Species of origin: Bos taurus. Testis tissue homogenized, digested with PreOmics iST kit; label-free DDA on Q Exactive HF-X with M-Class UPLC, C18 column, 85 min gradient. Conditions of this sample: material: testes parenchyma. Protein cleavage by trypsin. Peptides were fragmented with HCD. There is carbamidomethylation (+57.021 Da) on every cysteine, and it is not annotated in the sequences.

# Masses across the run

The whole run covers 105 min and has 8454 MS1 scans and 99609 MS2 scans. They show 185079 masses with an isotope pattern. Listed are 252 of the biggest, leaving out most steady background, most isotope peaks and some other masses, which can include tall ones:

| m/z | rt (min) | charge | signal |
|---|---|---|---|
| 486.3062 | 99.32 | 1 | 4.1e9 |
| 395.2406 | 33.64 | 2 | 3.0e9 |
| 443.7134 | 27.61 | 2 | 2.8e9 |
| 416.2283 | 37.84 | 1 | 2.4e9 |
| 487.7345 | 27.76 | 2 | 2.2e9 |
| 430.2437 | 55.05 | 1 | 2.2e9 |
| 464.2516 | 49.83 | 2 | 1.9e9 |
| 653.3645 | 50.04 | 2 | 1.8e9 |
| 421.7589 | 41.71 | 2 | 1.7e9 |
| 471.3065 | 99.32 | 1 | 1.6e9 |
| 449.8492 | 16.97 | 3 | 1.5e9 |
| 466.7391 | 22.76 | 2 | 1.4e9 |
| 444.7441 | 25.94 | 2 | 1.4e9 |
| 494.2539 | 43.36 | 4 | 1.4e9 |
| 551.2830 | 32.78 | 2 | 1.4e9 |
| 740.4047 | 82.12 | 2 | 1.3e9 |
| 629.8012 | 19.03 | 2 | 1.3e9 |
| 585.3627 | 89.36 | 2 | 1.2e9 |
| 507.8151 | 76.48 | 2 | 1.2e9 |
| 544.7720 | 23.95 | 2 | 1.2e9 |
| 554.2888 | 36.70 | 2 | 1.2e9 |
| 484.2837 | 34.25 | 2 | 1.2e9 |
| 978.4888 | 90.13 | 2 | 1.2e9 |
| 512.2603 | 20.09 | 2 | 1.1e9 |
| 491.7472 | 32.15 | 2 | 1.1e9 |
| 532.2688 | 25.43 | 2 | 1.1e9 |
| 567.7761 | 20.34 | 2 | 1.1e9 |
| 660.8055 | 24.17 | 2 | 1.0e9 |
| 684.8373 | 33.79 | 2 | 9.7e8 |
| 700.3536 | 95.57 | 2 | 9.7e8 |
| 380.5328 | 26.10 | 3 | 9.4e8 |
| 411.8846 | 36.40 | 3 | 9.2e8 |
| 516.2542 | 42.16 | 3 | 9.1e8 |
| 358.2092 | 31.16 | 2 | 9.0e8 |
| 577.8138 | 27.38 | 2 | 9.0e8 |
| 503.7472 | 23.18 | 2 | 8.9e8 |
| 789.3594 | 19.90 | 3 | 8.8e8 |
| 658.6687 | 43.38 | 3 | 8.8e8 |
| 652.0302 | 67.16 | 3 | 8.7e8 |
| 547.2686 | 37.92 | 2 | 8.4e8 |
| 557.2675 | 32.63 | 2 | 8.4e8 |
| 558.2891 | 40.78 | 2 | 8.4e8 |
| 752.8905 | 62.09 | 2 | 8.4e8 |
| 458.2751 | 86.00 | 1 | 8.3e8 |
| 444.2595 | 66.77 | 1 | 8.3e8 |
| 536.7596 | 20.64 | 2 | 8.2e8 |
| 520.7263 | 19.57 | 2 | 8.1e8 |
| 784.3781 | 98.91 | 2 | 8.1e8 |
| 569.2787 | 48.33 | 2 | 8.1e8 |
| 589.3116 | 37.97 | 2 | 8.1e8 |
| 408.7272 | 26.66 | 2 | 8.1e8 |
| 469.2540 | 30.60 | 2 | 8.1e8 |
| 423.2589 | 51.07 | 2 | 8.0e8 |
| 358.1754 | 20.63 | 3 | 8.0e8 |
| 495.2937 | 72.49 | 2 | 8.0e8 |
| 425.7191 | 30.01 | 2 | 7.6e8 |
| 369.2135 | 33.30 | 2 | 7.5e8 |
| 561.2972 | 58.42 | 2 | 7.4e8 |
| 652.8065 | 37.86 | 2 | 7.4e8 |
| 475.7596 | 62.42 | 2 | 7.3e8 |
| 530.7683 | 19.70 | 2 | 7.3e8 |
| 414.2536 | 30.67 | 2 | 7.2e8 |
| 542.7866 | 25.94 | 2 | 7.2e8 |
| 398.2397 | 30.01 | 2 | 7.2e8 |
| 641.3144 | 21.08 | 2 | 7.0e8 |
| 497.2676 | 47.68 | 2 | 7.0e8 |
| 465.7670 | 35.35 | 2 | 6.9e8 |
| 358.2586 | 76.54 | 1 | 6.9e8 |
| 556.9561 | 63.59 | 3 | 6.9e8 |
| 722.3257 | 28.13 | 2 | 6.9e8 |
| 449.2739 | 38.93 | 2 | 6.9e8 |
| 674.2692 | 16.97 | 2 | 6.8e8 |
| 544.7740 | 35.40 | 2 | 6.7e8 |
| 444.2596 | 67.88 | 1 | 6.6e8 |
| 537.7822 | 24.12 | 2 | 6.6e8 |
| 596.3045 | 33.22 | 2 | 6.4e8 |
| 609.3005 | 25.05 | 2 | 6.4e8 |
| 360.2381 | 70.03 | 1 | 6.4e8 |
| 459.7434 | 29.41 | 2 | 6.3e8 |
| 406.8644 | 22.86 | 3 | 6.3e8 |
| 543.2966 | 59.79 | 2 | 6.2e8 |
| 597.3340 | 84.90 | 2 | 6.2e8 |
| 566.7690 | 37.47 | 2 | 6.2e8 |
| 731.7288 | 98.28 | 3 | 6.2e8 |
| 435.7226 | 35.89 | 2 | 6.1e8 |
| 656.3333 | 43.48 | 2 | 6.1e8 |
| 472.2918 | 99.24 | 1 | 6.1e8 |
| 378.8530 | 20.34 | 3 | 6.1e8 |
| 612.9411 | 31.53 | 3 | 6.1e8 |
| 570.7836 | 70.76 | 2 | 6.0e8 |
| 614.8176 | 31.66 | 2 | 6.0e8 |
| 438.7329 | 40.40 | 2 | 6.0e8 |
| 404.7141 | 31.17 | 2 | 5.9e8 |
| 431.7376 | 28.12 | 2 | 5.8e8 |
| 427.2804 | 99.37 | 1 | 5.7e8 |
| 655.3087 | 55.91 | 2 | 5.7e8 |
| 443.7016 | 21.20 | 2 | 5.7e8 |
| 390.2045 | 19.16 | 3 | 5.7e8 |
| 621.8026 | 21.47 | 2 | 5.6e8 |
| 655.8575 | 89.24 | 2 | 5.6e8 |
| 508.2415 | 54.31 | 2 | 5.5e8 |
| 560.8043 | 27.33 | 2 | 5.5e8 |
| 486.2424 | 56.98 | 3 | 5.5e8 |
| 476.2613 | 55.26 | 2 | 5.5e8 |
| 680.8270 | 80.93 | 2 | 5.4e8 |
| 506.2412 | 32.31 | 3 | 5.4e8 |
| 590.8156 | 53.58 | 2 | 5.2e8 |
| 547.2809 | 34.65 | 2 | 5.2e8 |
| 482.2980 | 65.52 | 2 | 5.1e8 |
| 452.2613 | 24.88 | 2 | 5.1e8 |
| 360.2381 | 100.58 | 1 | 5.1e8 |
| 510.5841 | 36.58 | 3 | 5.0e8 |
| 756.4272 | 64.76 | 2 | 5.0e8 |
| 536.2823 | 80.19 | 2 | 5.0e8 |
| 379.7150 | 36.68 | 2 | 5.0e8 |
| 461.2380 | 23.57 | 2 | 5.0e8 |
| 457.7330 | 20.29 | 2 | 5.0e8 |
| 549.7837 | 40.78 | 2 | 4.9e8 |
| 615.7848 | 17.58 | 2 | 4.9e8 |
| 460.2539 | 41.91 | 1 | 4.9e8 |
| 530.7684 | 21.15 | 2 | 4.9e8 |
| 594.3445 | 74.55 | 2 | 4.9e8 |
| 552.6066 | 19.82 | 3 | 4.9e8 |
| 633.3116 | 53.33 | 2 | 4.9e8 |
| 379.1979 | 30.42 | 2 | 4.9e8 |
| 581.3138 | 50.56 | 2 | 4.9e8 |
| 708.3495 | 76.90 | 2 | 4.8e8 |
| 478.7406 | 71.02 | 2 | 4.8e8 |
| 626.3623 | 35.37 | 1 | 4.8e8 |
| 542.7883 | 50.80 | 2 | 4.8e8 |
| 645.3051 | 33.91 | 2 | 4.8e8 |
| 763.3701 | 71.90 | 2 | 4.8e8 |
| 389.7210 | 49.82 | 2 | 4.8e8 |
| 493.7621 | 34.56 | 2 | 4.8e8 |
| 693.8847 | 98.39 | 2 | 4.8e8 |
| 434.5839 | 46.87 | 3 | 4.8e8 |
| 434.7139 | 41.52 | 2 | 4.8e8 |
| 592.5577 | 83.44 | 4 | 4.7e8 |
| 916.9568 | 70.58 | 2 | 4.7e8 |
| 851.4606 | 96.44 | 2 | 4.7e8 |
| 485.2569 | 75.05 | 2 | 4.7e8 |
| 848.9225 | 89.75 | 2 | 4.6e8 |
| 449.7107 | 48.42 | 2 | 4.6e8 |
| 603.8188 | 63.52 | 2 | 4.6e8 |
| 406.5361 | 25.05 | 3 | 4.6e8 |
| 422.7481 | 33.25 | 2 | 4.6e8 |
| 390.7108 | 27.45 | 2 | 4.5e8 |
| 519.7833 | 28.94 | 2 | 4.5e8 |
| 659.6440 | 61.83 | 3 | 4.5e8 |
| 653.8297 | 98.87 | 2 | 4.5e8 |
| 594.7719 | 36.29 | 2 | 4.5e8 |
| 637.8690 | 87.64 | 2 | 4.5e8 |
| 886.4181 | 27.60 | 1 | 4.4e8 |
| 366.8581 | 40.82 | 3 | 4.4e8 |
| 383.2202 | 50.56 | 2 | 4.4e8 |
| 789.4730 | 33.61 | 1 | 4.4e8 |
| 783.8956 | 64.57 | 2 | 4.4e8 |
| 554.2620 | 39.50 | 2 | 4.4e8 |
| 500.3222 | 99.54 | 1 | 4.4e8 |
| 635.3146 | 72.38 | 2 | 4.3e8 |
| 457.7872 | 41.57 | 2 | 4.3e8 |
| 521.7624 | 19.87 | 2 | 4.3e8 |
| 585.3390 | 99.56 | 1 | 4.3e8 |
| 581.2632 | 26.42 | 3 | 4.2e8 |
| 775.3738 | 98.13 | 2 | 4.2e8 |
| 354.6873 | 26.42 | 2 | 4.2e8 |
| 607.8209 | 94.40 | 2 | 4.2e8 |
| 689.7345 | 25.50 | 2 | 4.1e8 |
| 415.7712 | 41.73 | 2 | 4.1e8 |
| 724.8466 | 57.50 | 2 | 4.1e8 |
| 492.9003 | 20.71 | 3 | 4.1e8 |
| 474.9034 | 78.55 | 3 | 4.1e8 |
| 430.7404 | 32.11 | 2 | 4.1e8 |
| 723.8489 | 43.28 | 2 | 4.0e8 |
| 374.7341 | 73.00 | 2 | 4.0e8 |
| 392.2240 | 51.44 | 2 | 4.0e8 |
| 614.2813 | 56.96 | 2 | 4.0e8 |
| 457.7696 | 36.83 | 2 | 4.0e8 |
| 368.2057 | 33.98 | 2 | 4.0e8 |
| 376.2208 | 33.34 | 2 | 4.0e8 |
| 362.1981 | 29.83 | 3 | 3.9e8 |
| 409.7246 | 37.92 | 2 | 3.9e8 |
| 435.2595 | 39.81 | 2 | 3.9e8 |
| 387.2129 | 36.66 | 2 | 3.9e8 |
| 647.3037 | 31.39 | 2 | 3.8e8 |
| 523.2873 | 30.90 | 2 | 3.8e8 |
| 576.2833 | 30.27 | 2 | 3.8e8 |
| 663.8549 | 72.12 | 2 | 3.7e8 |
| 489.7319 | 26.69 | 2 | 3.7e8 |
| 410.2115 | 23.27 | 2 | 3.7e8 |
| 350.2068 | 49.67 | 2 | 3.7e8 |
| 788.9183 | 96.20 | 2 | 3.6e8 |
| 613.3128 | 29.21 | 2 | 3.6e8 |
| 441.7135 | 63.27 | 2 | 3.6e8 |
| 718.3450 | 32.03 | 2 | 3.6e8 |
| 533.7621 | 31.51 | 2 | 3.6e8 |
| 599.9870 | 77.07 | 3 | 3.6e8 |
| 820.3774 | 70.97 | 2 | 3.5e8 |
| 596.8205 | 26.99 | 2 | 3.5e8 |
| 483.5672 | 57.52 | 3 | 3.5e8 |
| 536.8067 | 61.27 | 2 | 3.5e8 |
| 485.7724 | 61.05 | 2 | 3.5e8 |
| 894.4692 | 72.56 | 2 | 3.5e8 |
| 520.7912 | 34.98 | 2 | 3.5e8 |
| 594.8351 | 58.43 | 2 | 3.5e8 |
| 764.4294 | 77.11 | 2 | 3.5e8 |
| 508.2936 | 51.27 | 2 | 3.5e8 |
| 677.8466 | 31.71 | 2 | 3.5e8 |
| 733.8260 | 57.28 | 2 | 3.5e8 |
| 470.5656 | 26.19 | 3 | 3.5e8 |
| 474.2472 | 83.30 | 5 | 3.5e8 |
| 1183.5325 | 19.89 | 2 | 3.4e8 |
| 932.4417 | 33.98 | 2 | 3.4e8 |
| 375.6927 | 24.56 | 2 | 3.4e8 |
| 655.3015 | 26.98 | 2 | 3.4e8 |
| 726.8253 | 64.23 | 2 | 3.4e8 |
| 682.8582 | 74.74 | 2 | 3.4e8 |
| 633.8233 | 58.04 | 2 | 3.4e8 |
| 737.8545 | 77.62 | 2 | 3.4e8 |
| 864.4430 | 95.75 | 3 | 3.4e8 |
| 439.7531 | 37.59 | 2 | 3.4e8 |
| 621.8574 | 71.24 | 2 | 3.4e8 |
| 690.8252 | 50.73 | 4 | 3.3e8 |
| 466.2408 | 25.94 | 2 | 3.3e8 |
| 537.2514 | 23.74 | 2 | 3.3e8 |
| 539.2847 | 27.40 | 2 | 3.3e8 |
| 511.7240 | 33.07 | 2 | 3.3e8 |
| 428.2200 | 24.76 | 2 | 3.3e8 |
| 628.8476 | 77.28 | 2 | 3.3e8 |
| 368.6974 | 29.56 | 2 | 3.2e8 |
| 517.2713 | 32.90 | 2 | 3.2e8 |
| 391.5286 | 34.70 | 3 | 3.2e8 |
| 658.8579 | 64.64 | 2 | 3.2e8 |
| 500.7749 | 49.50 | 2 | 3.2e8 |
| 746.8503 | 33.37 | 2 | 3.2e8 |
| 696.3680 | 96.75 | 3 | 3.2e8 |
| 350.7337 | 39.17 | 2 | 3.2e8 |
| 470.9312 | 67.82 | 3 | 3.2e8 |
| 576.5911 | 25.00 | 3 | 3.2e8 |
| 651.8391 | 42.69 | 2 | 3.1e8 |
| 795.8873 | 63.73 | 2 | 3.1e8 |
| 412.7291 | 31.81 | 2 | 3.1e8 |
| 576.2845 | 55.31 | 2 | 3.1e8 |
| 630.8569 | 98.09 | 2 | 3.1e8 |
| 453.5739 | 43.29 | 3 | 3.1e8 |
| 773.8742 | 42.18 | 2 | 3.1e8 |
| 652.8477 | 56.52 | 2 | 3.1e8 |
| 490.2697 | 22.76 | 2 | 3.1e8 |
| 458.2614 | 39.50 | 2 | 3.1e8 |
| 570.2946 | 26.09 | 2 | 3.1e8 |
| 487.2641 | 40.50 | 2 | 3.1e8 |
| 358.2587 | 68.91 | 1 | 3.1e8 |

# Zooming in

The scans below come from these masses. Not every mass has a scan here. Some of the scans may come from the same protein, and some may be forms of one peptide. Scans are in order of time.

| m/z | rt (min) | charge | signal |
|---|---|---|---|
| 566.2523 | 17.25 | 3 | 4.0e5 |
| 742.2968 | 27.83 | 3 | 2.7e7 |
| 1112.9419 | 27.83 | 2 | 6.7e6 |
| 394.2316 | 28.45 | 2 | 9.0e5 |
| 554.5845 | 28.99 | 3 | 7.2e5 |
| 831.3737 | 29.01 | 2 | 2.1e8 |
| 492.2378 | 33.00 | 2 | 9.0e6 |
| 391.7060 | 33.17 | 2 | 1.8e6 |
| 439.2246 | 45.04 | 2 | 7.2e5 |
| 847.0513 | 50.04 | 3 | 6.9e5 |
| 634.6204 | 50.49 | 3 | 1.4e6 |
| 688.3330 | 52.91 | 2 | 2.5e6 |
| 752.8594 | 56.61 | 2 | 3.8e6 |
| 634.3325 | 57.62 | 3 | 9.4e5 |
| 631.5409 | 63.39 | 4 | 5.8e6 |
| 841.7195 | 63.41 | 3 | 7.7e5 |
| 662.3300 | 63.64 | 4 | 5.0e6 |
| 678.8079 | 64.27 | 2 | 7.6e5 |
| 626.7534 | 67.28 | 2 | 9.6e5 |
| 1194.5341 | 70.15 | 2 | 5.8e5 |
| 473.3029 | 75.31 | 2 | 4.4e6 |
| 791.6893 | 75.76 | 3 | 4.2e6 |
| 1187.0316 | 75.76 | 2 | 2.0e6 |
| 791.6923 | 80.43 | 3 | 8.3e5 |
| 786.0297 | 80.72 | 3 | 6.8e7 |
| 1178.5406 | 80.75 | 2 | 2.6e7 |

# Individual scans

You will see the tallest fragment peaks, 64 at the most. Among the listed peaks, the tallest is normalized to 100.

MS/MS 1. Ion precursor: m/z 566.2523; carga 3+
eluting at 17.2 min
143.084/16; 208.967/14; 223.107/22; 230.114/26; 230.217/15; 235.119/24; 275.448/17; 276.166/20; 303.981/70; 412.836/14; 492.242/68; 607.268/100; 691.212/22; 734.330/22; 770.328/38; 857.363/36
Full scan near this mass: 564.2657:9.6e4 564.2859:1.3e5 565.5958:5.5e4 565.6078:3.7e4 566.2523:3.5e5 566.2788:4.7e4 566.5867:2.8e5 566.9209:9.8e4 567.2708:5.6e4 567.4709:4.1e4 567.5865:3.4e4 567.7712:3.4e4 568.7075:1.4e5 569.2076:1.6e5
Peaks accounted for:
| m/z | ion |
|---|---|
| 276.166 | y2 |
| 492.242 | y4 |
| 607.268 | y5 |
| 770.328 | y6 |
| 857.363 | y7 |
| 230.114 | b2 |
| 235.119 | int(PH) |
Candidate peptides:
1. TQPHSSTTSYDSETR (confidence 0.90)

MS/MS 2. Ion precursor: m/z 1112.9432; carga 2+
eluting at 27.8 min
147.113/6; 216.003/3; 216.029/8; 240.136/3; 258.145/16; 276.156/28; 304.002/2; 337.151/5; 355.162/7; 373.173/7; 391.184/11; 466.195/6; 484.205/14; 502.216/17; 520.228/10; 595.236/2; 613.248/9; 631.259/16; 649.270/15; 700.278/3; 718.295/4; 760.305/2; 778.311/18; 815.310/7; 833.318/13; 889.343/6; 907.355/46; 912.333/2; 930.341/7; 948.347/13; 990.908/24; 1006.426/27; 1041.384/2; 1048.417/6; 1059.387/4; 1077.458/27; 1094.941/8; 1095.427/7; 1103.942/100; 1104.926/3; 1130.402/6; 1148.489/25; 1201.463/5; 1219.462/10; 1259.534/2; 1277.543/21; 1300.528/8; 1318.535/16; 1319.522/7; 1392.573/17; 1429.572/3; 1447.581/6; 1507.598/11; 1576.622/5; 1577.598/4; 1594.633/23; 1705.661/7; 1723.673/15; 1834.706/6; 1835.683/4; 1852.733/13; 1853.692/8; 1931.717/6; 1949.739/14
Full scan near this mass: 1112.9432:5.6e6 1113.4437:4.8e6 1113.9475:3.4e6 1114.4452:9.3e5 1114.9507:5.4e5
Peaks accounted for:
| m/z | ion |
|---|---|
| 147.113 | y1 |
| 276.156 | y2 |
| 391.184 | y3 |
| 520.228 | y4 |
| 649.270 | y5 |
| 778.311 | y6 |
| 907.355 | y7 |
| 1006.426 | y8 |
| 1077.458 | y9 |
| 1148.489 | y10 |
| 1277.543 | y11 |
| 1392.573 | y12 |
| 1507.598 | y13 |
| 1594.633 | y14 |
| 1723.673 | y15 |
| 990.908 | y17 2+ |
| 1048.417 | y18 2+ |
| 373.173 | b3 |
| 502.216 | b4 |
| 631.259 | b5 |
| 718.295 | b6 |
| 833.318 | b7 |
| 948.347 | b8 |
| 1219.462 | b11 |
| 1318.535 | b12 |
| 1447.581 | b13 |
| 1576.622 | b14 |
| 1705.661 | b15 |
| 1834.706 | b16 |
| 1949.739 | b17 |
| 258.145 | y2-H2O |
| 760.305 | y6-H2O |
| 889.343 | y7-H2O |
| 1259.534 | y11-H2O |
| 1577.598 | y14-NH3 |
| 1835.683 | y16-NH3 |
| 355.162 | b3-H2O |
| 484.205 | b4-H2O |
| 613.248 | b5-H2O |
| 700.278 | b6-H2O |
| 815.310 | b7-H2O |
| 930.341 | b8-H2O |
| 1059.387 | b9-H2O |
| 1201.463 | b11-H2O |
| 1300.528 | b12-H2O |
| 1429.572 | b13-H2O |
| 1931.717 | b17-H2O |
| 1103.942 | p-H2O 2+ |
Candidate peptides:
1. EDKEESDDEAAVEEEEDEK (confidence 0.99)

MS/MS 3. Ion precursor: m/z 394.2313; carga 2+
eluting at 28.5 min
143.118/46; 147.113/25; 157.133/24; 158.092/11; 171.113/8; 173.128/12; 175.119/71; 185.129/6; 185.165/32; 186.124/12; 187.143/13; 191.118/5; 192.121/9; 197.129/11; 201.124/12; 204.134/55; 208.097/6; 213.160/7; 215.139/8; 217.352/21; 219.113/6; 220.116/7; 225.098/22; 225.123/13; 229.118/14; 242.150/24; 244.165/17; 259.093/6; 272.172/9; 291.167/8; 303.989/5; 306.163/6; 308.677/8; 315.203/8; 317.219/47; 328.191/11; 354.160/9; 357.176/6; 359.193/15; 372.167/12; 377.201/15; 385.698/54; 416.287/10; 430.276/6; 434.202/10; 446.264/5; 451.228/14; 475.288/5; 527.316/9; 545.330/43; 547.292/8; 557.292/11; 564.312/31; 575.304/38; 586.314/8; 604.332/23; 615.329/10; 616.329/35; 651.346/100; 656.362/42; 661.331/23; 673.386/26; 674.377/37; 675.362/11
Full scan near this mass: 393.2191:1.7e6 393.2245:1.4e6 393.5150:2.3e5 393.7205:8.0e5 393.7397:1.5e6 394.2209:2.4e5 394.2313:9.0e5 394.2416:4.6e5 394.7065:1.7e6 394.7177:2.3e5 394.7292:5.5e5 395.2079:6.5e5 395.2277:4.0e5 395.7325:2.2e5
Peaks accounted for:
| m/z | ion |
|---|---|
| 147.113 | y1 |
| 204.134 | y2 |
| 317.219 | y3 |
| 446.264 | y4 |
| 575.304 | y5 |
| 674.377 | y6 |
| 213.160 | b2 |
| 186.124 | y2-H2O |
| 557.292 | y5-H2O |
| 656.362 | y6-H2O |
| 185.165 | a2 |
Candidate peptides:
1. IVEELGK (confidence 0.75)
2. IVEEGIK (confidence 0.20)
Another sequence also explains some of the peaks.

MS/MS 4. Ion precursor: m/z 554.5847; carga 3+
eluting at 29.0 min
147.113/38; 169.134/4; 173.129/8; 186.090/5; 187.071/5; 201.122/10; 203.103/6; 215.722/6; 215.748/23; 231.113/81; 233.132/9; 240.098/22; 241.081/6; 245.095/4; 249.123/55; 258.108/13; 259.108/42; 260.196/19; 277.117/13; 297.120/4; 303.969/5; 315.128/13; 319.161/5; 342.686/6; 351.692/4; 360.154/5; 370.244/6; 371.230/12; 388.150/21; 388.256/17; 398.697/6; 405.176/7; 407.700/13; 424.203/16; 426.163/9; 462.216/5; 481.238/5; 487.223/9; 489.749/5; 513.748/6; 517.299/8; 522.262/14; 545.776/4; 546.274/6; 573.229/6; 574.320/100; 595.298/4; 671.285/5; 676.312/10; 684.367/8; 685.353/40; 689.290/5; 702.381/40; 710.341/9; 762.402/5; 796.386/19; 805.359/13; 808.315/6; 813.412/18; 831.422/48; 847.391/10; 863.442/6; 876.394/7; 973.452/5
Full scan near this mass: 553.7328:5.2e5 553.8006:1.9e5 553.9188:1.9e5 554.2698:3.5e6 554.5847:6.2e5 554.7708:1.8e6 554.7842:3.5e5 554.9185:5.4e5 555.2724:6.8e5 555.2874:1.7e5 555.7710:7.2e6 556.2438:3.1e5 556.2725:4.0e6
Peaks accounted for:
| m/z | ion |
|---|---|
| 147.113 | y1 |
| 676.312 | y6 |
| 805.359 | y7 |
| 876.394 | y8 |
| 973.452 | y9 |
| 487.223 | y9 2+ |
| 689.290 | b6 |
| 201.122 | y2-NH3 |
| 671.285 | b6-H2O |
| 203.103 | a2 |
Candidate peptides:
1. TETVEEPAEEEEAAK (confidence 0.90)
Probably mixed in: EFEQGEQLK (2+, m/z 554.27): y2 260.196, b2 277.117, y3 388.256, y4 517.299, y5 574.320, y6 702.381, y7 831.422

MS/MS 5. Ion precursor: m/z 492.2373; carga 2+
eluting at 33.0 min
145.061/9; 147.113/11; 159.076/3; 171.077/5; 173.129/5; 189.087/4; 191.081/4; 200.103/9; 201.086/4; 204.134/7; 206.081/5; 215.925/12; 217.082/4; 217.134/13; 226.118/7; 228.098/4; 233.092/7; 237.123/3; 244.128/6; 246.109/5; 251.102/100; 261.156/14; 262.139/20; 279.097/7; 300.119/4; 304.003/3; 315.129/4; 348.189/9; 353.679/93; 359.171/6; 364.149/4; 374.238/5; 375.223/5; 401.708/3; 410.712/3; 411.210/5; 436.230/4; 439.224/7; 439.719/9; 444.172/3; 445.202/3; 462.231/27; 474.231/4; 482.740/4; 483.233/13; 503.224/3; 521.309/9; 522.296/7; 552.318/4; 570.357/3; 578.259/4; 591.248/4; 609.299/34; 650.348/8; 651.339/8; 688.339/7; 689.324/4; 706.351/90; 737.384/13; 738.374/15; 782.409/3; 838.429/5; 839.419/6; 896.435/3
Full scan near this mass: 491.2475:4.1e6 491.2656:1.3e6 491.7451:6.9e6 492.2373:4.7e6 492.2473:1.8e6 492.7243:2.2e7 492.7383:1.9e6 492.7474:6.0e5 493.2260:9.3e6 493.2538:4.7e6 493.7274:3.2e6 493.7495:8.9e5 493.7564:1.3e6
Peaks accounted for:
| m/z | ion |
|---|---|
| 147.113 | y1 |
| 262.139 | y2 |
| 375.223 | y3 |
| 522.296 | y4 |
| 651.339 | y5 |
| 738.374 | y6 |
| 839.419 | y7 |
| 896.435 | y8 |
| 145.061 | b2 |
| 246.109 | b3 |
| 244.128 | y2-H2O |
| 411.210 | y7-H2O 2+ |
| 439.719 | y8-H2O 2+ |
| 228.098 | b3-H2O |
| 315.129 | b4-H2O |
| 444.172 | b5-H2O |
| 591.248 | b6-H2O |
| 483.233 | p-H2O 2+ |
Candidate peptides:
1. SGTSEFLN(+0.98)K (confidence 0.95)

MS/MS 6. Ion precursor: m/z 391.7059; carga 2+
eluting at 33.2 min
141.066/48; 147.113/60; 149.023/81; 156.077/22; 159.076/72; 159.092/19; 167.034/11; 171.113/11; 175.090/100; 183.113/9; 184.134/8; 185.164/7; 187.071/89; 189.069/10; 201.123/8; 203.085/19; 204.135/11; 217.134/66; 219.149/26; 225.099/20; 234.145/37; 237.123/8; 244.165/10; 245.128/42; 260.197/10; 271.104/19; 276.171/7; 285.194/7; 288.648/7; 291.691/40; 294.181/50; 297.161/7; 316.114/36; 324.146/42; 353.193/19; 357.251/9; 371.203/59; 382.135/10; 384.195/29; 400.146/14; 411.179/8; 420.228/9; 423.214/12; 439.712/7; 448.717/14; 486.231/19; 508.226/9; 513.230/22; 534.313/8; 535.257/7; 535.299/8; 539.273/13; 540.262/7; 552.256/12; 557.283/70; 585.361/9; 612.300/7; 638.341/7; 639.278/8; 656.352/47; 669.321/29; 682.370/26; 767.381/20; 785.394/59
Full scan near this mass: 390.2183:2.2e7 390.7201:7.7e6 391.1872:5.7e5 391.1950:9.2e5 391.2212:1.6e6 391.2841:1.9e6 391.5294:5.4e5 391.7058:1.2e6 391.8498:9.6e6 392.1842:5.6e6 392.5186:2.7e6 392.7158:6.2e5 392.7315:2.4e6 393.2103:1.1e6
Peaks accounted for:
| m/z | ion |
|---|---|
| 156.077 | y1 |
| 271.104 | y2 |
| 400.146 | y3 |
| 513.230 | y4 |
| 612.300 | y5 |
| 669.321 | y6 |
| 171.113 | b2 |
| 382.135 | y3-H2O |
Candidate peptides:
1. LGVIEDH (confidence 0.90)

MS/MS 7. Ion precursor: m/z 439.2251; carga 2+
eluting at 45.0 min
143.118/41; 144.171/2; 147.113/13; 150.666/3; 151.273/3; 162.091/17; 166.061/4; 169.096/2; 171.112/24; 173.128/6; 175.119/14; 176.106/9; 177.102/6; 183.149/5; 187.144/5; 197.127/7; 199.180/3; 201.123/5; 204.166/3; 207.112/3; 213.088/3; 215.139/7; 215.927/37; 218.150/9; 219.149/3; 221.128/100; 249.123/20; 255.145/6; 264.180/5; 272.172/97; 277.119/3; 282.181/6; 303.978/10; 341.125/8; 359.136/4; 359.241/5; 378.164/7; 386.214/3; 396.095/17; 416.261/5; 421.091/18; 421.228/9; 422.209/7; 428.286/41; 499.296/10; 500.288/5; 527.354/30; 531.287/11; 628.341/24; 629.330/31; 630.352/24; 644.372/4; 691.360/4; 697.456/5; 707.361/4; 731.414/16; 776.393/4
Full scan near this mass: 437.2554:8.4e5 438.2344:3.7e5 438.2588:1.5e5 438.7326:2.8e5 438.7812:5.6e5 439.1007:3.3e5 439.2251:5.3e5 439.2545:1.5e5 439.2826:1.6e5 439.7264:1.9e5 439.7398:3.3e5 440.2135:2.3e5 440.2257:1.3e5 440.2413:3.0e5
Peaks accounted for:
| m/z | ion |
|---|---|
| 175.119 | y1 |
| 272.172 | y2 |
| 500.288 | y4 |
| 629.330 | y5 |
| 776.393 | y6 |
| 249.123 | b2 |
| 378.164 | b3 |
| 255.145 | y2-NH3 |
| 221.128 | a2 |
Candidate peptides:
1. TFEIN(+0.98)PR (confidence 0.90)

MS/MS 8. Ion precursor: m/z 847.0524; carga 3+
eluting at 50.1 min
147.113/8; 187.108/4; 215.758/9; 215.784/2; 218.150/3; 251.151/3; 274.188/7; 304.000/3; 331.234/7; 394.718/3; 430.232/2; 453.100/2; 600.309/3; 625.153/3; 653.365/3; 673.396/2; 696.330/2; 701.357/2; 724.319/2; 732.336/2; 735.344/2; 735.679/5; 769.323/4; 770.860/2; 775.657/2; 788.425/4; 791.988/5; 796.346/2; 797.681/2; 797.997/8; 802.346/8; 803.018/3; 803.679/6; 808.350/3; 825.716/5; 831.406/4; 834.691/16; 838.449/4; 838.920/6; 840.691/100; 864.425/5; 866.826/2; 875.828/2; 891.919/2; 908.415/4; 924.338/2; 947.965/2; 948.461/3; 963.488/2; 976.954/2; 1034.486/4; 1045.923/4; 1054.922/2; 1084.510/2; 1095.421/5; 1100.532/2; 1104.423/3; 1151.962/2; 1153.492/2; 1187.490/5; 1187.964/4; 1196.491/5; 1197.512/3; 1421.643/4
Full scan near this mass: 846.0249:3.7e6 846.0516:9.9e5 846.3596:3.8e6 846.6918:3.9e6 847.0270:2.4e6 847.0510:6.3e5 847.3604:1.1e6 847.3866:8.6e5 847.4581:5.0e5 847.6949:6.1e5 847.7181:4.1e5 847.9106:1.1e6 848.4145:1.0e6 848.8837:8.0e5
Peaks accounted for:
| m/z | ion |
|---|---|
| 147.113 | y1 |
| 1084.510 | y8 |
| 976.954 | y16 2+ |
| 724.319 | b6 |
| 908.415 | b8 |
| 825.716 | p-CH4SO 3+ |
Candidate peptides:
1. FQSSHHPSDMTSLDQYVERM(+15.99)K (confidence 0.80)
2. FQSSHHPSDM(+15.99)TSLDQYVERMK (confidence 0.10)
The fragments leave the site open.

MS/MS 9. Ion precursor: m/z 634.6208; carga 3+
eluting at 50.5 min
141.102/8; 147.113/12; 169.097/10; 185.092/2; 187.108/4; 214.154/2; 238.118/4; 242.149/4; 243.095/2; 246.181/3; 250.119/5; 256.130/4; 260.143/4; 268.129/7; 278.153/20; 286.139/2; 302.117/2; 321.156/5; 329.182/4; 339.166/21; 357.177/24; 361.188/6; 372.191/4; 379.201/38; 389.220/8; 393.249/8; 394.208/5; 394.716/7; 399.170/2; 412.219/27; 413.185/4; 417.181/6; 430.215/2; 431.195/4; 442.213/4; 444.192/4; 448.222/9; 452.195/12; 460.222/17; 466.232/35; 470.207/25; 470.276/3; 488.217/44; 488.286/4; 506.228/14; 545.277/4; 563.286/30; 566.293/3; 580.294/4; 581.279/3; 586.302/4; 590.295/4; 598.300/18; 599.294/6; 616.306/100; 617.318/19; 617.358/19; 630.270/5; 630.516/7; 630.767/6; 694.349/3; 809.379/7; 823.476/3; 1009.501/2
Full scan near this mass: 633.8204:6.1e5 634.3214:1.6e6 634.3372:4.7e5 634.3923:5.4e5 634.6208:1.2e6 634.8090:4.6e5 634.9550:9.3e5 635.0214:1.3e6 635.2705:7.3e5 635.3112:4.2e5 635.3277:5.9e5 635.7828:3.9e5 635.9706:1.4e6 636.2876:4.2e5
Peaks accounted for:
| m/z | ion |
|---|---|
| 566.293 | y4 |
| 694.349 | y5 |
| 809.379 | y6 |
| 1009.501 | y8 |
| 339.166 | y5-NH3 2+ |
Candidate peptides:
1. SHHPSDMTSLDQYVER (confidence 0.70)

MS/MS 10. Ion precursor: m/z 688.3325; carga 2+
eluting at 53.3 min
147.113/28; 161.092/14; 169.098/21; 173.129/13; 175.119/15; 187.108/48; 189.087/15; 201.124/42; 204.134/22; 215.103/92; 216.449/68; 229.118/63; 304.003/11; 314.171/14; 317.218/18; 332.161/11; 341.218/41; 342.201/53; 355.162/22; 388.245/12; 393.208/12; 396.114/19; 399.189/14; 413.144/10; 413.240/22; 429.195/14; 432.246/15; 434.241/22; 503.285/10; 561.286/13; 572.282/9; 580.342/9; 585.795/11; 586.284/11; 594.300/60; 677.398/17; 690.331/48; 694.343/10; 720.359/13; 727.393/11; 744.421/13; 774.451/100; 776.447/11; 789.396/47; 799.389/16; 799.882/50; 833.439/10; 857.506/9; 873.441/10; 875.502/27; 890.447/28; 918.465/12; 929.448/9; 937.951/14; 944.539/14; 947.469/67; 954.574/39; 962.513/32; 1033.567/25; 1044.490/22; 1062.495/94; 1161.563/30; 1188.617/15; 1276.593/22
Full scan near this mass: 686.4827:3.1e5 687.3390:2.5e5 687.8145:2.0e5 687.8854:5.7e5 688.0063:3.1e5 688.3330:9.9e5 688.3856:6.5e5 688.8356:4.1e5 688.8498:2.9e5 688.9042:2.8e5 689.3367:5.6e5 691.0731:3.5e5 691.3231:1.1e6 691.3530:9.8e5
Peaks accounted for:
| m/z | ion |
|---|---|
| 147.113 | y1 |
| 204.134 | y2 |
| 317.218 | y3 |
| 432.246 | y4 |
| 561.286 | y5 |
| 690.331 | y6 |
| 789.396 | y7 |
| 890.447 | y8 |
| 947.469 | y9 |
| 1062.495 | y10 |
| 1161.563 | y11 |
| 1276.593 | y12 |
| 215.103 | b2 |
| 314.171 | b3 |
| 429.195 | b4 |
| 1044.490 | y10-H2O |
| 572.282 | y11-H2O 2+ |
| 187.108 | a2 |
Candidate peptides:
1. VDVDGTVEEDLGK (confidence 0.99)

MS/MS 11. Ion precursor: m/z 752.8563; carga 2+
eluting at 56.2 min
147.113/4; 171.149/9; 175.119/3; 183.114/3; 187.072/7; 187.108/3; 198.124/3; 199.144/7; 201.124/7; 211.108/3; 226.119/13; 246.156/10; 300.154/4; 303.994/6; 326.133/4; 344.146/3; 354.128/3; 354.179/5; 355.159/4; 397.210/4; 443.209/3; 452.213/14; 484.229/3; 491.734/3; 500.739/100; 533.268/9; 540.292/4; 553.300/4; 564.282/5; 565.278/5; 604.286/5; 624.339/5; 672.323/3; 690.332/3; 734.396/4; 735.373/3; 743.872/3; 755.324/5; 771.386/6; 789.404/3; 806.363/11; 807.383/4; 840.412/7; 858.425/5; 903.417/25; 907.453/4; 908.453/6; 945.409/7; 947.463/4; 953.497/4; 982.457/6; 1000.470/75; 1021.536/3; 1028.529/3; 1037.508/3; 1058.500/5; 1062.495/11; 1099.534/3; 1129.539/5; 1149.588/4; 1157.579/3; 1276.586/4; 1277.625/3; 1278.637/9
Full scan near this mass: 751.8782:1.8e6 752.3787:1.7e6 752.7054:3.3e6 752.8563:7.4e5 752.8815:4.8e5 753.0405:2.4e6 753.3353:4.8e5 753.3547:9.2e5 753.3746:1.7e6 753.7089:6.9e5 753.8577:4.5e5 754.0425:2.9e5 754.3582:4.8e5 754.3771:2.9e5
Compared with scan 10, the neutral mass is about 129.05 Da heavier. The peaks in common include that scan's y1, y6, y7, y9, y10 and y12. Moved by the same mass: scan 10's b2 to 344.146 (b3 here), b3 to 443.209 (b4 here).
Peaks accounted for:
| m/z | ion |
|---|---|
| 147.113 | y1 |
| 690.332 | y6 |
| 789.404 | y7 |
| 947.463 | y9 |
| 1062.495 | y10 |
| 1276.586 | y12 |
| 344.146 | b3 |
| 443.209 | b4 |
| 187.108 | y2-NH3 |
| 672.323 | y6-H2O |
| 771.386 | y7-H2O |
| 211.108 | b2-H2O |
| 326.133 | b3-H2O |
| 201.124 | a2 |
Candidate peptides:
1. EVDVDGTVEEDLGK (confidence 0.90)

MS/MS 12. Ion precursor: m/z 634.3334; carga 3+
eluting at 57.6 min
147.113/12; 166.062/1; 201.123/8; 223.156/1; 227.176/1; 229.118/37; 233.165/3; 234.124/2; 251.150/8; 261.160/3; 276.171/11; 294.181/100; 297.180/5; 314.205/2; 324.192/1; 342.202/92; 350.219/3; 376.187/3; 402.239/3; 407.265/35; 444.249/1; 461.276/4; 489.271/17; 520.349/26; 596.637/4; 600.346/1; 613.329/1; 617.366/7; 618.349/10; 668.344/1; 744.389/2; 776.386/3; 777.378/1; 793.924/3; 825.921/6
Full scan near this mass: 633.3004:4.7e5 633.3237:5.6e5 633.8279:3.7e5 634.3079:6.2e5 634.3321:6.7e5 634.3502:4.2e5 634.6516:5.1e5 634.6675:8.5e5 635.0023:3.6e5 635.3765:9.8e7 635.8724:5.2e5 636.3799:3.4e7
Peaks accounted for:
| m/z | ion |
|---|---|
| 147.113 | y1 |
| 668.344 | y12 2+ |
| 776.386 | y14 2+ |
| 825.921 | y15 2+ |
| 596.637 | y16 3+ |
| 251.150 | b2 |
| 350.219 | b3 |
| 744.389 | y14-CH4SO 2+ |
| 793.924 | y15-CH4SO 2+ |
| 223.156 | a2 |
Candidate peptides:
1. LHVTDTGVGM(+15.99)TREELVK (confidence 0.75)

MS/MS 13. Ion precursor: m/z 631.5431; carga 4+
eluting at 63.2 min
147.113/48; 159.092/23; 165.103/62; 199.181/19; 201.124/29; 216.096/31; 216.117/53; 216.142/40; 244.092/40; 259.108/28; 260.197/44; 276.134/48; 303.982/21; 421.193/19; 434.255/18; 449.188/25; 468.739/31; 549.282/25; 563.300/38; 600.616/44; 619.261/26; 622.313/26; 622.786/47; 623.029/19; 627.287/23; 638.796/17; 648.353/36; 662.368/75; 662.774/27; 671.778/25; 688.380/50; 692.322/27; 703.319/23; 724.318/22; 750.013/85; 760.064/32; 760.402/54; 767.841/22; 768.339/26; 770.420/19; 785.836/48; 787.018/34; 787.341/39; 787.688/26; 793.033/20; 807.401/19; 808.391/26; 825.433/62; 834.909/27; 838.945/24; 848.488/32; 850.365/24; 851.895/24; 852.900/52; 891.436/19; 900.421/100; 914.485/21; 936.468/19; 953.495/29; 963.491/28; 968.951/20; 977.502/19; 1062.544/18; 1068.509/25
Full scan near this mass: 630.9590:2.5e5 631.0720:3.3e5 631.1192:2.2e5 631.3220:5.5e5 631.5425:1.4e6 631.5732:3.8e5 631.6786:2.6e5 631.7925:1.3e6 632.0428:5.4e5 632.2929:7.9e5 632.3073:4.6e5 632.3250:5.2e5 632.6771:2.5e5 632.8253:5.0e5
Peaks accounted for:
| m/z | ion |
|---|---|
| 147.113 | y1 |
| 434.255 | y3 |
| 563.300 | y4 |
| 662.368 | y5 |
| 825.433 | y6 |
| 953.495 | y7 |
| 1068.509 | y8 |
| 851.895 | y14 2+ |
| 900.421 | y15 2+ |
| 600.616 | y15 3+ |
| 968.951 | y16 2+ |
| 750.013 | y19 3+ |
| 276.134 | b2 |
| 724.318 | b6 |
| 671.778 | b12 2+ |
| 785.836 | b14 2+ |
| 936.468 | y7-NH3 |
| 468.739 | y7-NH3 2+ |
| 259.108 | b2-NH3 |
| 619.261 | b11-H2O 2+ |
| 662.774 | b12-H2O 2+ |
| 627.287 | p-NH3 4+ |
| 201.124 | int(SL) |
| 244.092 | int(DQ) |
| 449.188 | int(SSHH) |
Candidate peptides:
1. FQSSHHPSDMTSLDQYVERMK (confidence 0.99)

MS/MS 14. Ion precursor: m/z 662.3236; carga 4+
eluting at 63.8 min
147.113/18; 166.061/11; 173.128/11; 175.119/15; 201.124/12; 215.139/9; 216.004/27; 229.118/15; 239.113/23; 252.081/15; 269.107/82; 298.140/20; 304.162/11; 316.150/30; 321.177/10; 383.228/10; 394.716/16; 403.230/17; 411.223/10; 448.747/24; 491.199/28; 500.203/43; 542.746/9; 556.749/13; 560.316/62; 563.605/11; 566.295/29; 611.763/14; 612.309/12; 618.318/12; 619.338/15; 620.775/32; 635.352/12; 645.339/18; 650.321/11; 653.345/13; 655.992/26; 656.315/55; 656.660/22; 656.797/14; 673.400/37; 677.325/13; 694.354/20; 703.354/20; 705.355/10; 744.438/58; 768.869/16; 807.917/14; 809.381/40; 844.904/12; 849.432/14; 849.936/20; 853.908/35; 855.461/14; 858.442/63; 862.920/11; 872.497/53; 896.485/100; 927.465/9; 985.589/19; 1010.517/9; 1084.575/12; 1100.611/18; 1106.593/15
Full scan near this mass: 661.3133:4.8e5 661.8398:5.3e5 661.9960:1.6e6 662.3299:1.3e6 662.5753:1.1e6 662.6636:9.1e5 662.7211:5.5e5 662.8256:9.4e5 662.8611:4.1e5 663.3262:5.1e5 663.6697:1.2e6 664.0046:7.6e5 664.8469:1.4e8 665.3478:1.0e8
Peaks accounted for:
| m/z | ion |
|---|---|
| 175.119 | y1 |
| 304.162 | y2 |
| 403.230 | y3 |
| 566.295 | y4 |
| 694.354 | y5 |
| 809.381 | y6 |
| 1106.593 | b9 |
| 703.354 | b12 2+ |
| 768.869 | b13 2+ |
| 862.920 | b15 2+ |
| 677.325 | y5-NH3 |
| 853.908 | b15-H2O 2+ |
Candidate peptides:
1. LLRFQSSHHPSDMTSLDQYVER (confidence 0.90)

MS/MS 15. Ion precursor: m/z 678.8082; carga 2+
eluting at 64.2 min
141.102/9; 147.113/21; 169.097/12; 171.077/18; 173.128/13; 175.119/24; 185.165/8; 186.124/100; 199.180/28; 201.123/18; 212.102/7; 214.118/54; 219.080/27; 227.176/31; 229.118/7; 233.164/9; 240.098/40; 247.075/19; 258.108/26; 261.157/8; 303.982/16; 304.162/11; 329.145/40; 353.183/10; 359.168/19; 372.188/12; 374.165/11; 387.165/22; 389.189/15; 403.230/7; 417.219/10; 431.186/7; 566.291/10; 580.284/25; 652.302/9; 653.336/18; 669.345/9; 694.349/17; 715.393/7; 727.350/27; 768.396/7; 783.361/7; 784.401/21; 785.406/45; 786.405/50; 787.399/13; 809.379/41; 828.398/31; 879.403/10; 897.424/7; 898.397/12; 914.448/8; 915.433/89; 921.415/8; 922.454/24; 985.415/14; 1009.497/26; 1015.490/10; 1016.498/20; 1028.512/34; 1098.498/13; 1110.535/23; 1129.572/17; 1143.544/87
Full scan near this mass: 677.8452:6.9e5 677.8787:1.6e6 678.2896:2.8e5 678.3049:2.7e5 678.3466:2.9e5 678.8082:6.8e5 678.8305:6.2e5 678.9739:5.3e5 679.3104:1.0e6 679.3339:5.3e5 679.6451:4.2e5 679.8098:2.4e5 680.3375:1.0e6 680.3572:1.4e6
Compared with scan 14, the neutral mass is about 1289.66 Da lighter. The peaks in common include that scan's y1, y2, y3, y4, y5 and y6.
Peaks accounted for:
| m/z | ion |
|---|---|
| 175.119 | y1 |
| 304.162 | y2 |
| 403.230 | y3 |
| 566.291 | y4 |
| 694.349 | y5 |
| 809.379 | y6 |
| 922.454 | y7 |
| 1009.497 | y8 |
| 1110.535 | y9 |
| 247.075 | b2 |
| 219.080 | a2 |
Candidate peptides:
1. DMTSLDQYVER (confidence 0.99)

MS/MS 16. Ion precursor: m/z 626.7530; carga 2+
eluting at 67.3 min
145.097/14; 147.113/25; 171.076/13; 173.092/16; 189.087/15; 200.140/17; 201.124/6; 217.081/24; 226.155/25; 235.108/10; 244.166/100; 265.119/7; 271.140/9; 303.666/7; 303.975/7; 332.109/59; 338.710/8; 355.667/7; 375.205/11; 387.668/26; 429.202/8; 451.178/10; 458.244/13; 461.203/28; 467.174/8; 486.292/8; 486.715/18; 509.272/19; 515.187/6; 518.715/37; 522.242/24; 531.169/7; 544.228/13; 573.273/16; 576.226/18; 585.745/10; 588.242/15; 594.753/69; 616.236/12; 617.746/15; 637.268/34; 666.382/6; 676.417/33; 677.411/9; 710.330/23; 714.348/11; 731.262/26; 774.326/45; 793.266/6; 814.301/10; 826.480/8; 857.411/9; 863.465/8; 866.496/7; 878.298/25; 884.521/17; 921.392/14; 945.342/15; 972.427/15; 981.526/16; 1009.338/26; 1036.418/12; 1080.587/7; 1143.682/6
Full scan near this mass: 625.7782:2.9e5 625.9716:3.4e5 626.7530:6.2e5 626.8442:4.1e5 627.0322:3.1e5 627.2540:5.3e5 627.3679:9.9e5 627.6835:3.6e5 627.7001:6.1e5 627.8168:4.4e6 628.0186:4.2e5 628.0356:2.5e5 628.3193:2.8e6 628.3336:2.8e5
Peaks accounted for:
| m/z | ion |
|---|---|
| 147.113 | y1 |
| 244.166 | y2 |
| 375.205 | y3 |
| 522.242 | y4 |
| 637.268 | y5 |
| 774.326 | y6 |
| 387.668 | y6 2+ |
| 921.392 | y7 |
| 461.203 | y7 2+ |
| 1036.418 | y8 |
| 518.715 | y8 2+ |
| 576.226 | y9 2+ |
| 217.081 | b2 |
| 332.109 | b3 |
| 616.236 | b5 |
| 731.262 | b6 |
| 878.298 | b7 |
| 1009.338 | b8 |
| 226.155 | y2-H2O |
| 458.244 | y4-CH4SO |
| 573.273 | y5-CH4SO |
| 710.330 | y6-CH4SO |
| 355.667 | y6-CH4SO 2+ |
| 429.202 | y7-CH4SO 2+ |
| 972.427 | y8-CH4SO |
| 486.715 | y8-CH4SO 2+ |
| 544.228 | y9-CH4SO 2+ |
| 814.301 | b7-CH4SO |
| 945.342 | b8-CH4SO |
| 189.087 | a2 |
| 588.242 | a5 |
| 594.753 | p-CH4SO 2+ |
| 617.746 | p-H2O 2+ |
| 515.187 | int(DDFH) |
| 531.169 | int(HDM(+15.99)M) |
Candidate peptides:
1. TDDFHDM(+15.99)MPK (confidence 0.98)

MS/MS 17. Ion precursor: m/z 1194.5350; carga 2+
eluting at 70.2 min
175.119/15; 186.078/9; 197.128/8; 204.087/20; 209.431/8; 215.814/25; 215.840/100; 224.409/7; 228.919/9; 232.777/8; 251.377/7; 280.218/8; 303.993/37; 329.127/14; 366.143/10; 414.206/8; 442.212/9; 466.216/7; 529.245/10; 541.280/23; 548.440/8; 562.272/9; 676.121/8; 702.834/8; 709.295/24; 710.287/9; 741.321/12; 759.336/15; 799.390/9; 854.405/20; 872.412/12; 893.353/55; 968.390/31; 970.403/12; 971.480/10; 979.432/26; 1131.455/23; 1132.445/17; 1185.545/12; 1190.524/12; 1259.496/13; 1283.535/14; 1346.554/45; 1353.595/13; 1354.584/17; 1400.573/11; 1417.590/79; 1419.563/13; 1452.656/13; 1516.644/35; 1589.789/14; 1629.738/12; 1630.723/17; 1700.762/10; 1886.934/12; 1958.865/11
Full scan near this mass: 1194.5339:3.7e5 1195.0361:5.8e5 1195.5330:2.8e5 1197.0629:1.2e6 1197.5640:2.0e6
Peaks accounted for:
| m/z | ion |
|---|---|
| 175.119 | y1 |
| 709.295 | y6 |
| 968.390 | y8 |
| 1131.455 | y9 |
| 1259.496 | y10 |
| 1346.554 | y11 |
| 1417.590 | y12 |
| 1516.644 | y13 |
| 1629.738 | y14 |
| 1700.762 | y15 |
| 979.432 | y17 2+ |
| 759.336 | b7 |
| 872.412 | b8 |
| 971.480 | b9 |
| 893.353 | y7-H2O |
| 1400.573 | y12-NH3 |
| 1452.656 | y13-CH4SO |
| 197.128 | b2-H2O |
| 741.321 | b7-H2O |
| 854.405 | b8-H2O |
| 1185.545 | p-H2O 2+ |
| 329.127 | int(PCA) |
| 442.212 | int(PCAL) |
| 541.280 | int(PCALV) |
Candidate peptides:
1. LTESPCALVASQYGW(+15.99)SGNM(+15.99)ER (confidence 0.75)

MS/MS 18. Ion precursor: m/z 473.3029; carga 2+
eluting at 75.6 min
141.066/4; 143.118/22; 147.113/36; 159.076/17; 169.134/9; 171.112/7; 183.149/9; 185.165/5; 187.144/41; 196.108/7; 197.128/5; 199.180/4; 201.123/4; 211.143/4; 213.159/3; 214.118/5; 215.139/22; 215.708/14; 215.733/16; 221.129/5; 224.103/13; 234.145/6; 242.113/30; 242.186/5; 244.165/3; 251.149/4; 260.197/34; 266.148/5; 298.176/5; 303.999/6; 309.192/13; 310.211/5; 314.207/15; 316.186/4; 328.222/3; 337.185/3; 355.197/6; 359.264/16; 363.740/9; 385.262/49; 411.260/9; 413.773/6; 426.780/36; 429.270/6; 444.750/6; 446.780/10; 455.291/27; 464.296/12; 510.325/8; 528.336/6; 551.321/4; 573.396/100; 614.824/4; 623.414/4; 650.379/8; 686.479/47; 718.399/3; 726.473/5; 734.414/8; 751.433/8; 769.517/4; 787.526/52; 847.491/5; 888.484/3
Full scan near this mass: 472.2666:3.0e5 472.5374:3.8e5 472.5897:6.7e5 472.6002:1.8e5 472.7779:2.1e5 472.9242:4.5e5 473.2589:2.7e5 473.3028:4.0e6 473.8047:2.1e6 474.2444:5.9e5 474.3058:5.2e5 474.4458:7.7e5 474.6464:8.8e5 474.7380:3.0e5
Peaks accounted for:
| m/z | ion |
|---|---|
| 147.113 | y1 |
| 260.197 | y2 |
| 359.264 | y3 |
| 573.396 | y5 |
| 686.479 | y6 |
| 787.526 | y7 |
| 159.076 | b2 |
| 242.186 | y2-H2O |
| 769.517 | y7-H2O |
| 385.262 | y7-H2O 2+ |
| 141.066 | b2-H2O |
| 242.113 | b3-H2O |
| 355.197 | b4-H2O |
| 464.296 | p-H2O 2+ |
| 185.165 | int(LV-CO) |
| 187.144 | int(TI-CO) |
| 197.128 | int(TI-H2O) |
| 213.159 | int(LV) |
| 215.139 | int(TI) |
| 298.176 | int(TTI-H2O) |
| 310.211 | int(ITL-H2O) |
| 314.207 | int(TLV) |
| 316.186 | int(TTI) |
| 328.222 | int(ITL) |
| 429.270 | int(TITL) |
Candidate peptides:
1. GTTITLVLK (confidence 0.99)

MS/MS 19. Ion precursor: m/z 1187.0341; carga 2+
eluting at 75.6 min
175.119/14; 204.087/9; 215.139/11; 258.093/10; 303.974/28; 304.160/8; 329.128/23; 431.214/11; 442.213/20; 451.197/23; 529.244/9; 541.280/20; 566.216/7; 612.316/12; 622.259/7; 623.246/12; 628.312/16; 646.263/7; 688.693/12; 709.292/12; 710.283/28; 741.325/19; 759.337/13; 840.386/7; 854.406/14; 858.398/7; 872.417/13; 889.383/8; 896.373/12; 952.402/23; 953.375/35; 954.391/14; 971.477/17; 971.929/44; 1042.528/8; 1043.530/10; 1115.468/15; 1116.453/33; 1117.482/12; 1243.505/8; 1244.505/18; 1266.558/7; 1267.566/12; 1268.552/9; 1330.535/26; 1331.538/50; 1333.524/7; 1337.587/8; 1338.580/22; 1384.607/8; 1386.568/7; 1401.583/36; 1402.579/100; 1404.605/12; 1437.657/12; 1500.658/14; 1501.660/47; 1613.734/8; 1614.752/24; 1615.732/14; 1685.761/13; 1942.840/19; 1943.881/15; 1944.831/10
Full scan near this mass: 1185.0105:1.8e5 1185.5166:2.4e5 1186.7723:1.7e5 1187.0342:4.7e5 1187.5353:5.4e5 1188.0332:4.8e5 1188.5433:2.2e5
Peaks accounted for:
| m/z | ion |
|---|---|
| 175.119 | y1 |
| 304.160 | y2 |
| 451.197 | y3 |
| 566.216 | y4 |
| 623.246 | y5 |
| 710.283 | y6 |
| 896.373 | y7 |
| 953.375 | y8 |
| 1116.453 | y9 |
| 1244.505 | y10 |
| 1331.538 | y11 |
| 1402.579 | y12 |
| 1501.660 | y13 |
| 1614.752 | y14 |
| 1685.761 | y15 |
| 1942.840 | y17 |
| 971.929 | y17 2+ |
| 215.139 | b2 |
| 431.214 | b4 |
| 759.337 | b7 |
| 872.417 | b8 |
| 971.477 | b9 |
| 1042.528 | b10 |
| 889.383 | y8-CH4SO |
| 1338.580 | y12-CH4SO |
| 741.325 | b7-H2O |
| 854.406 | b8-H2O |
| 258.093 | int(PC) |
| 329.128 | int(PCA) |
| 442.213 | int(PCAL) |
| 541.280 | int(PCALV) |
| 612.316 | int(PCALVA) |
Candidate peptides:
1. LTESPCALVASQYGWSGN(+0.98)M(+15.99)ER (confidence 0.98)

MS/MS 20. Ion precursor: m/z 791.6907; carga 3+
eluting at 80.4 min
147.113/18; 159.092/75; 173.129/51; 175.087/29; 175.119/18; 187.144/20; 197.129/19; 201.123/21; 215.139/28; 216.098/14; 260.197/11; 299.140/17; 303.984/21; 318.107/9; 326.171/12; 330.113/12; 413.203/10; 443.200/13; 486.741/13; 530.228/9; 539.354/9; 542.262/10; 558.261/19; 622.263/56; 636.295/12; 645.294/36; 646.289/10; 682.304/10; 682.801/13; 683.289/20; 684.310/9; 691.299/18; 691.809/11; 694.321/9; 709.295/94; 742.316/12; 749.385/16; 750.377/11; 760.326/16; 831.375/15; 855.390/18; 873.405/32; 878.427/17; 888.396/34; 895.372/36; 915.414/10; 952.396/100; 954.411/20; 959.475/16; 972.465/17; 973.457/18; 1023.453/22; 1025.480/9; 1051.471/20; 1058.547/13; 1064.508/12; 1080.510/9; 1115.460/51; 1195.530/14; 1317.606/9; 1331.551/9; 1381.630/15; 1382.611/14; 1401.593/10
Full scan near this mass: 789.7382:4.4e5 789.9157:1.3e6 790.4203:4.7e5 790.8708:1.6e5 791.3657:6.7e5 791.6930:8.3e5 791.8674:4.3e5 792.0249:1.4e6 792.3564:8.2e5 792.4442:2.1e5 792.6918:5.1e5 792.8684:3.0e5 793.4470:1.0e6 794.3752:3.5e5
Peaks accounted for: no ion series assigned
Candidate peptides: none found

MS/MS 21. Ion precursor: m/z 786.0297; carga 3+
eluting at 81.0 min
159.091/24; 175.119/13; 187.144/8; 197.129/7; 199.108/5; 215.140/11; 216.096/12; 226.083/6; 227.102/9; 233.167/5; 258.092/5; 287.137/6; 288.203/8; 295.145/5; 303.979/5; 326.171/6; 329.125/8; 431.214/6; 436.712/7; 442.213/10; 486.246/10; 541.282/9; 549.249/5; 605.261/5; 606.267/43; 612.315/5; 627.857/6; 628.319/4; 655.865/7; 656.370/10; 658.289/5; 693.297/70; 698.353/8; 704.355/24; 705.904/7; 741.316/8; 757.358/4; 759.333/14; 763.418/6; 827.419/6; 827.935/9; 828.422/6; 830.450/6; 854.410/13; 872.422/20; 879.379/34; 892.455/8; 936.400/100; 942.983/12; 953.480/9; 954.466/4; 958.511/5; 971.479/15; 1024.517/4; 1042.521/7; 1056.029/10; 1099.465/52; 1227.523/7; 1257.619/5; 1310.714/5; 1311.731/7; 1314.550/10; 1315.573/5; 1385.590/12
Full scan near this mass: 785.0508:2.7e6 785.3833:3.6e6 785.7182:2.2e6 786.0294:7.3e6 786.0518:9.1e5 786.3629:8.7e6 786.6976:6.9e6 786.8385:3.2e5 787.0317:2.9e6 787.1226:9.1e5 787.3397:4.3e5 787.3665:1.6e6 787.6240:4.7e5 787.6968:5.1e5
Against scan 19, the neutral mass is about 16.99 Da lighter. Shared peaks include that scan's b2, b4, b7, b8, b9, b10 and y1. Moved by the same mass: scan 19's y5 to 606.267, y6 to 693.297, y7 to 879.379, y8 to 936.400, y9 to 1099.465.
Peaks accounted for:
| m/z | ion |
|---|---|
| 175.119 | y1 |
| 549.249 | y4 |
| 606.267 | y5 |
| 693.297 | y6 |
| 879.379 | y7 |
| 936.400 | y8 |
| 1099.465 | y9 |
| 1227.523 | y10 |
| 1314.550 | y11 |
| 1385.590 | y12 |
| 215.140 | b2 |
| 431.214 | b4 |
| 759.333 | b7 |
| 872.422 | b8 |
| 971.479 | b9 |
| 1042.521 | b10 |
| 1257.619 | b12 |
| 287.137 | y2-NH3 |
| 605.261 | y10-H2O 2+ |
| 197.129 | b2-H2O |
| 326.171 | b3-H2O |
| 741.316 | b7-H2O |
| 854.410 | b8-H2O |
| 953.480 | b9-H2O |
| 1024.517 | b10-H2O |
| 187.144 | a2 |
| 216.096 | int(SQ) |
| 258.092 | int(PC) |
| 442.213 | int(PCAL) |
| 541.282 | int(PCALV) |
| 612.315 | int(PCALVA) |
| 159.091 | imm W |
Candidate peptides:
1. LTESPCALVASQYGWSGNMER (confidence 0.99)

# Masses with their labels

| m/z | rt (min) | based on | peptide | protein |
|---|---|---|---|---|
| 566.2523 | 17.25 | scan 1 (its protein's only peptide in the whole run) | TQPHSSTTSYDSETR | RFWD3 (rests on one peptide) |
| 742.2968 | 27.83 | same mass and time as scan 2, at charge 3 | EDKEESDDEAAVEEEEDEK | HSP90B1 |
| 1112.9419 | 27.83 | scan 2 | EDKEESDDEAAVEEEEDEK | HSP90B1 |
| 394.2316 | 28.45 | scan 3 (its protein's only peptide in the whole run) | IVEELGK (uncertain) | DESI2, if the peptide is right (rests on one peptide) |
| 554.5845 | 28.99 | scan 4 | TETVEEPAEEEEAAK | HSP90B1 |
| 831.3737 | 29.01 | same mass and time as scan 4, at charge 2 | TETVEEPAEEEEAAK | HSP90B1 |
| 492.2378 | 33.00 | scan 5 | SGTSEFLN(+0.98)K | HSP90B1 |
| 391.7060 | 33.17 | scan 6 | LGVIEDH | HSP90B1 |
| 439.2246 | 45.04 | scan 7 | TFEIN(+0.98)PR | HSP90B1 |
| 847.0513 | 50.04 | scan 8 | FQSSHHPSDMTSLDQYVERM(+15.99)K (site uncertain) | HSP90B1 |
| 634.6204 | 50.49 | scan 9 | SHHPSDMTSLDQYVER (uncertain) | HSP90B1, if the peptide is right |
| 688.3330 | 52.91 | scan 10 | VDVDGTVEEDLGK | HSP90B1 |
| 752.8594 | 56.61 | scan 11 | EVDVDGTVEEDLGK | HSP90B1 |
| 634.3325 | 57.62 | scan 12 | LHVTDTGVGM(+15.99)TREELVK (uncertain) | HSP90B1, if the peptide is right |
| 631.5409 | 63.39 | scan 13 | FQSSHHPSDMTSLDQYVERMK | HSP90B1 |
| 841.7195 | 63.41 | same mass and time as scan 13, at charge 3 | FQSSHHPSDMTSLDQYVERMK | HSP90B1 |
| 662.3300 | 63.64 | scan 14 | LLRFQSSHHPSDMTSLDQYVER | HSP90B1 |
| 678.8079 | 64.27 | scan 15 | DMTSLDQYVER | HSP90B1 |
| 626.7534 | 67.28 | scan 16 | TDDFHDM(+15.99)MPK | HSP90B1 |
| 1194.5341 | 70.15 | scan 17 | LTESPCALVASQYGW(+15.99)SGNM(+15.99)ER (uncertain) | HSP90B1, if the peptide is right |
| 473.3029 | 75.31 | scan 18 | GTTITLVLK | HSP90B1 |
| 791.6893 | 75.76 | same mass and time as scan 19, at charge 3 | LTESPCALVASQYGWSGN(+0.98)M(+15.99)ER | HSP90B1 |
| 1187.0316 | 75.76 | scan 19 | LTESPCALVASQYGWSGN(+0.98)M(+15.99)ER | HSP90B1 |
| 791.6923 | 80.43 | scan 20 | unassigned | - |
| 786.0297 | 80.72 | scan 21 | LTESPCALVASQYGWSGNMER | HSP90B1 |
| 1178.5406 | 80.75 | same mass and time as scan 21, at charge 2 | LTESPCALVASQYGWSGNMER | HSP90B1 |

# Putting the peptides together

- Scans 2, 4, 5, 6, 7, 8, 10, 11, 13, 14, 15, 16, 18, 19 and 21: 13 peptides of Endoplasmin (HSP90B1, Q95M18). These scans cover residues 24-37, 169-177, 244-252, 286-319, 419-428, 494-500, 509-532, 640-660 and 684-690 of its 804 residues. Scans 9, 12 and 17 may belong here too.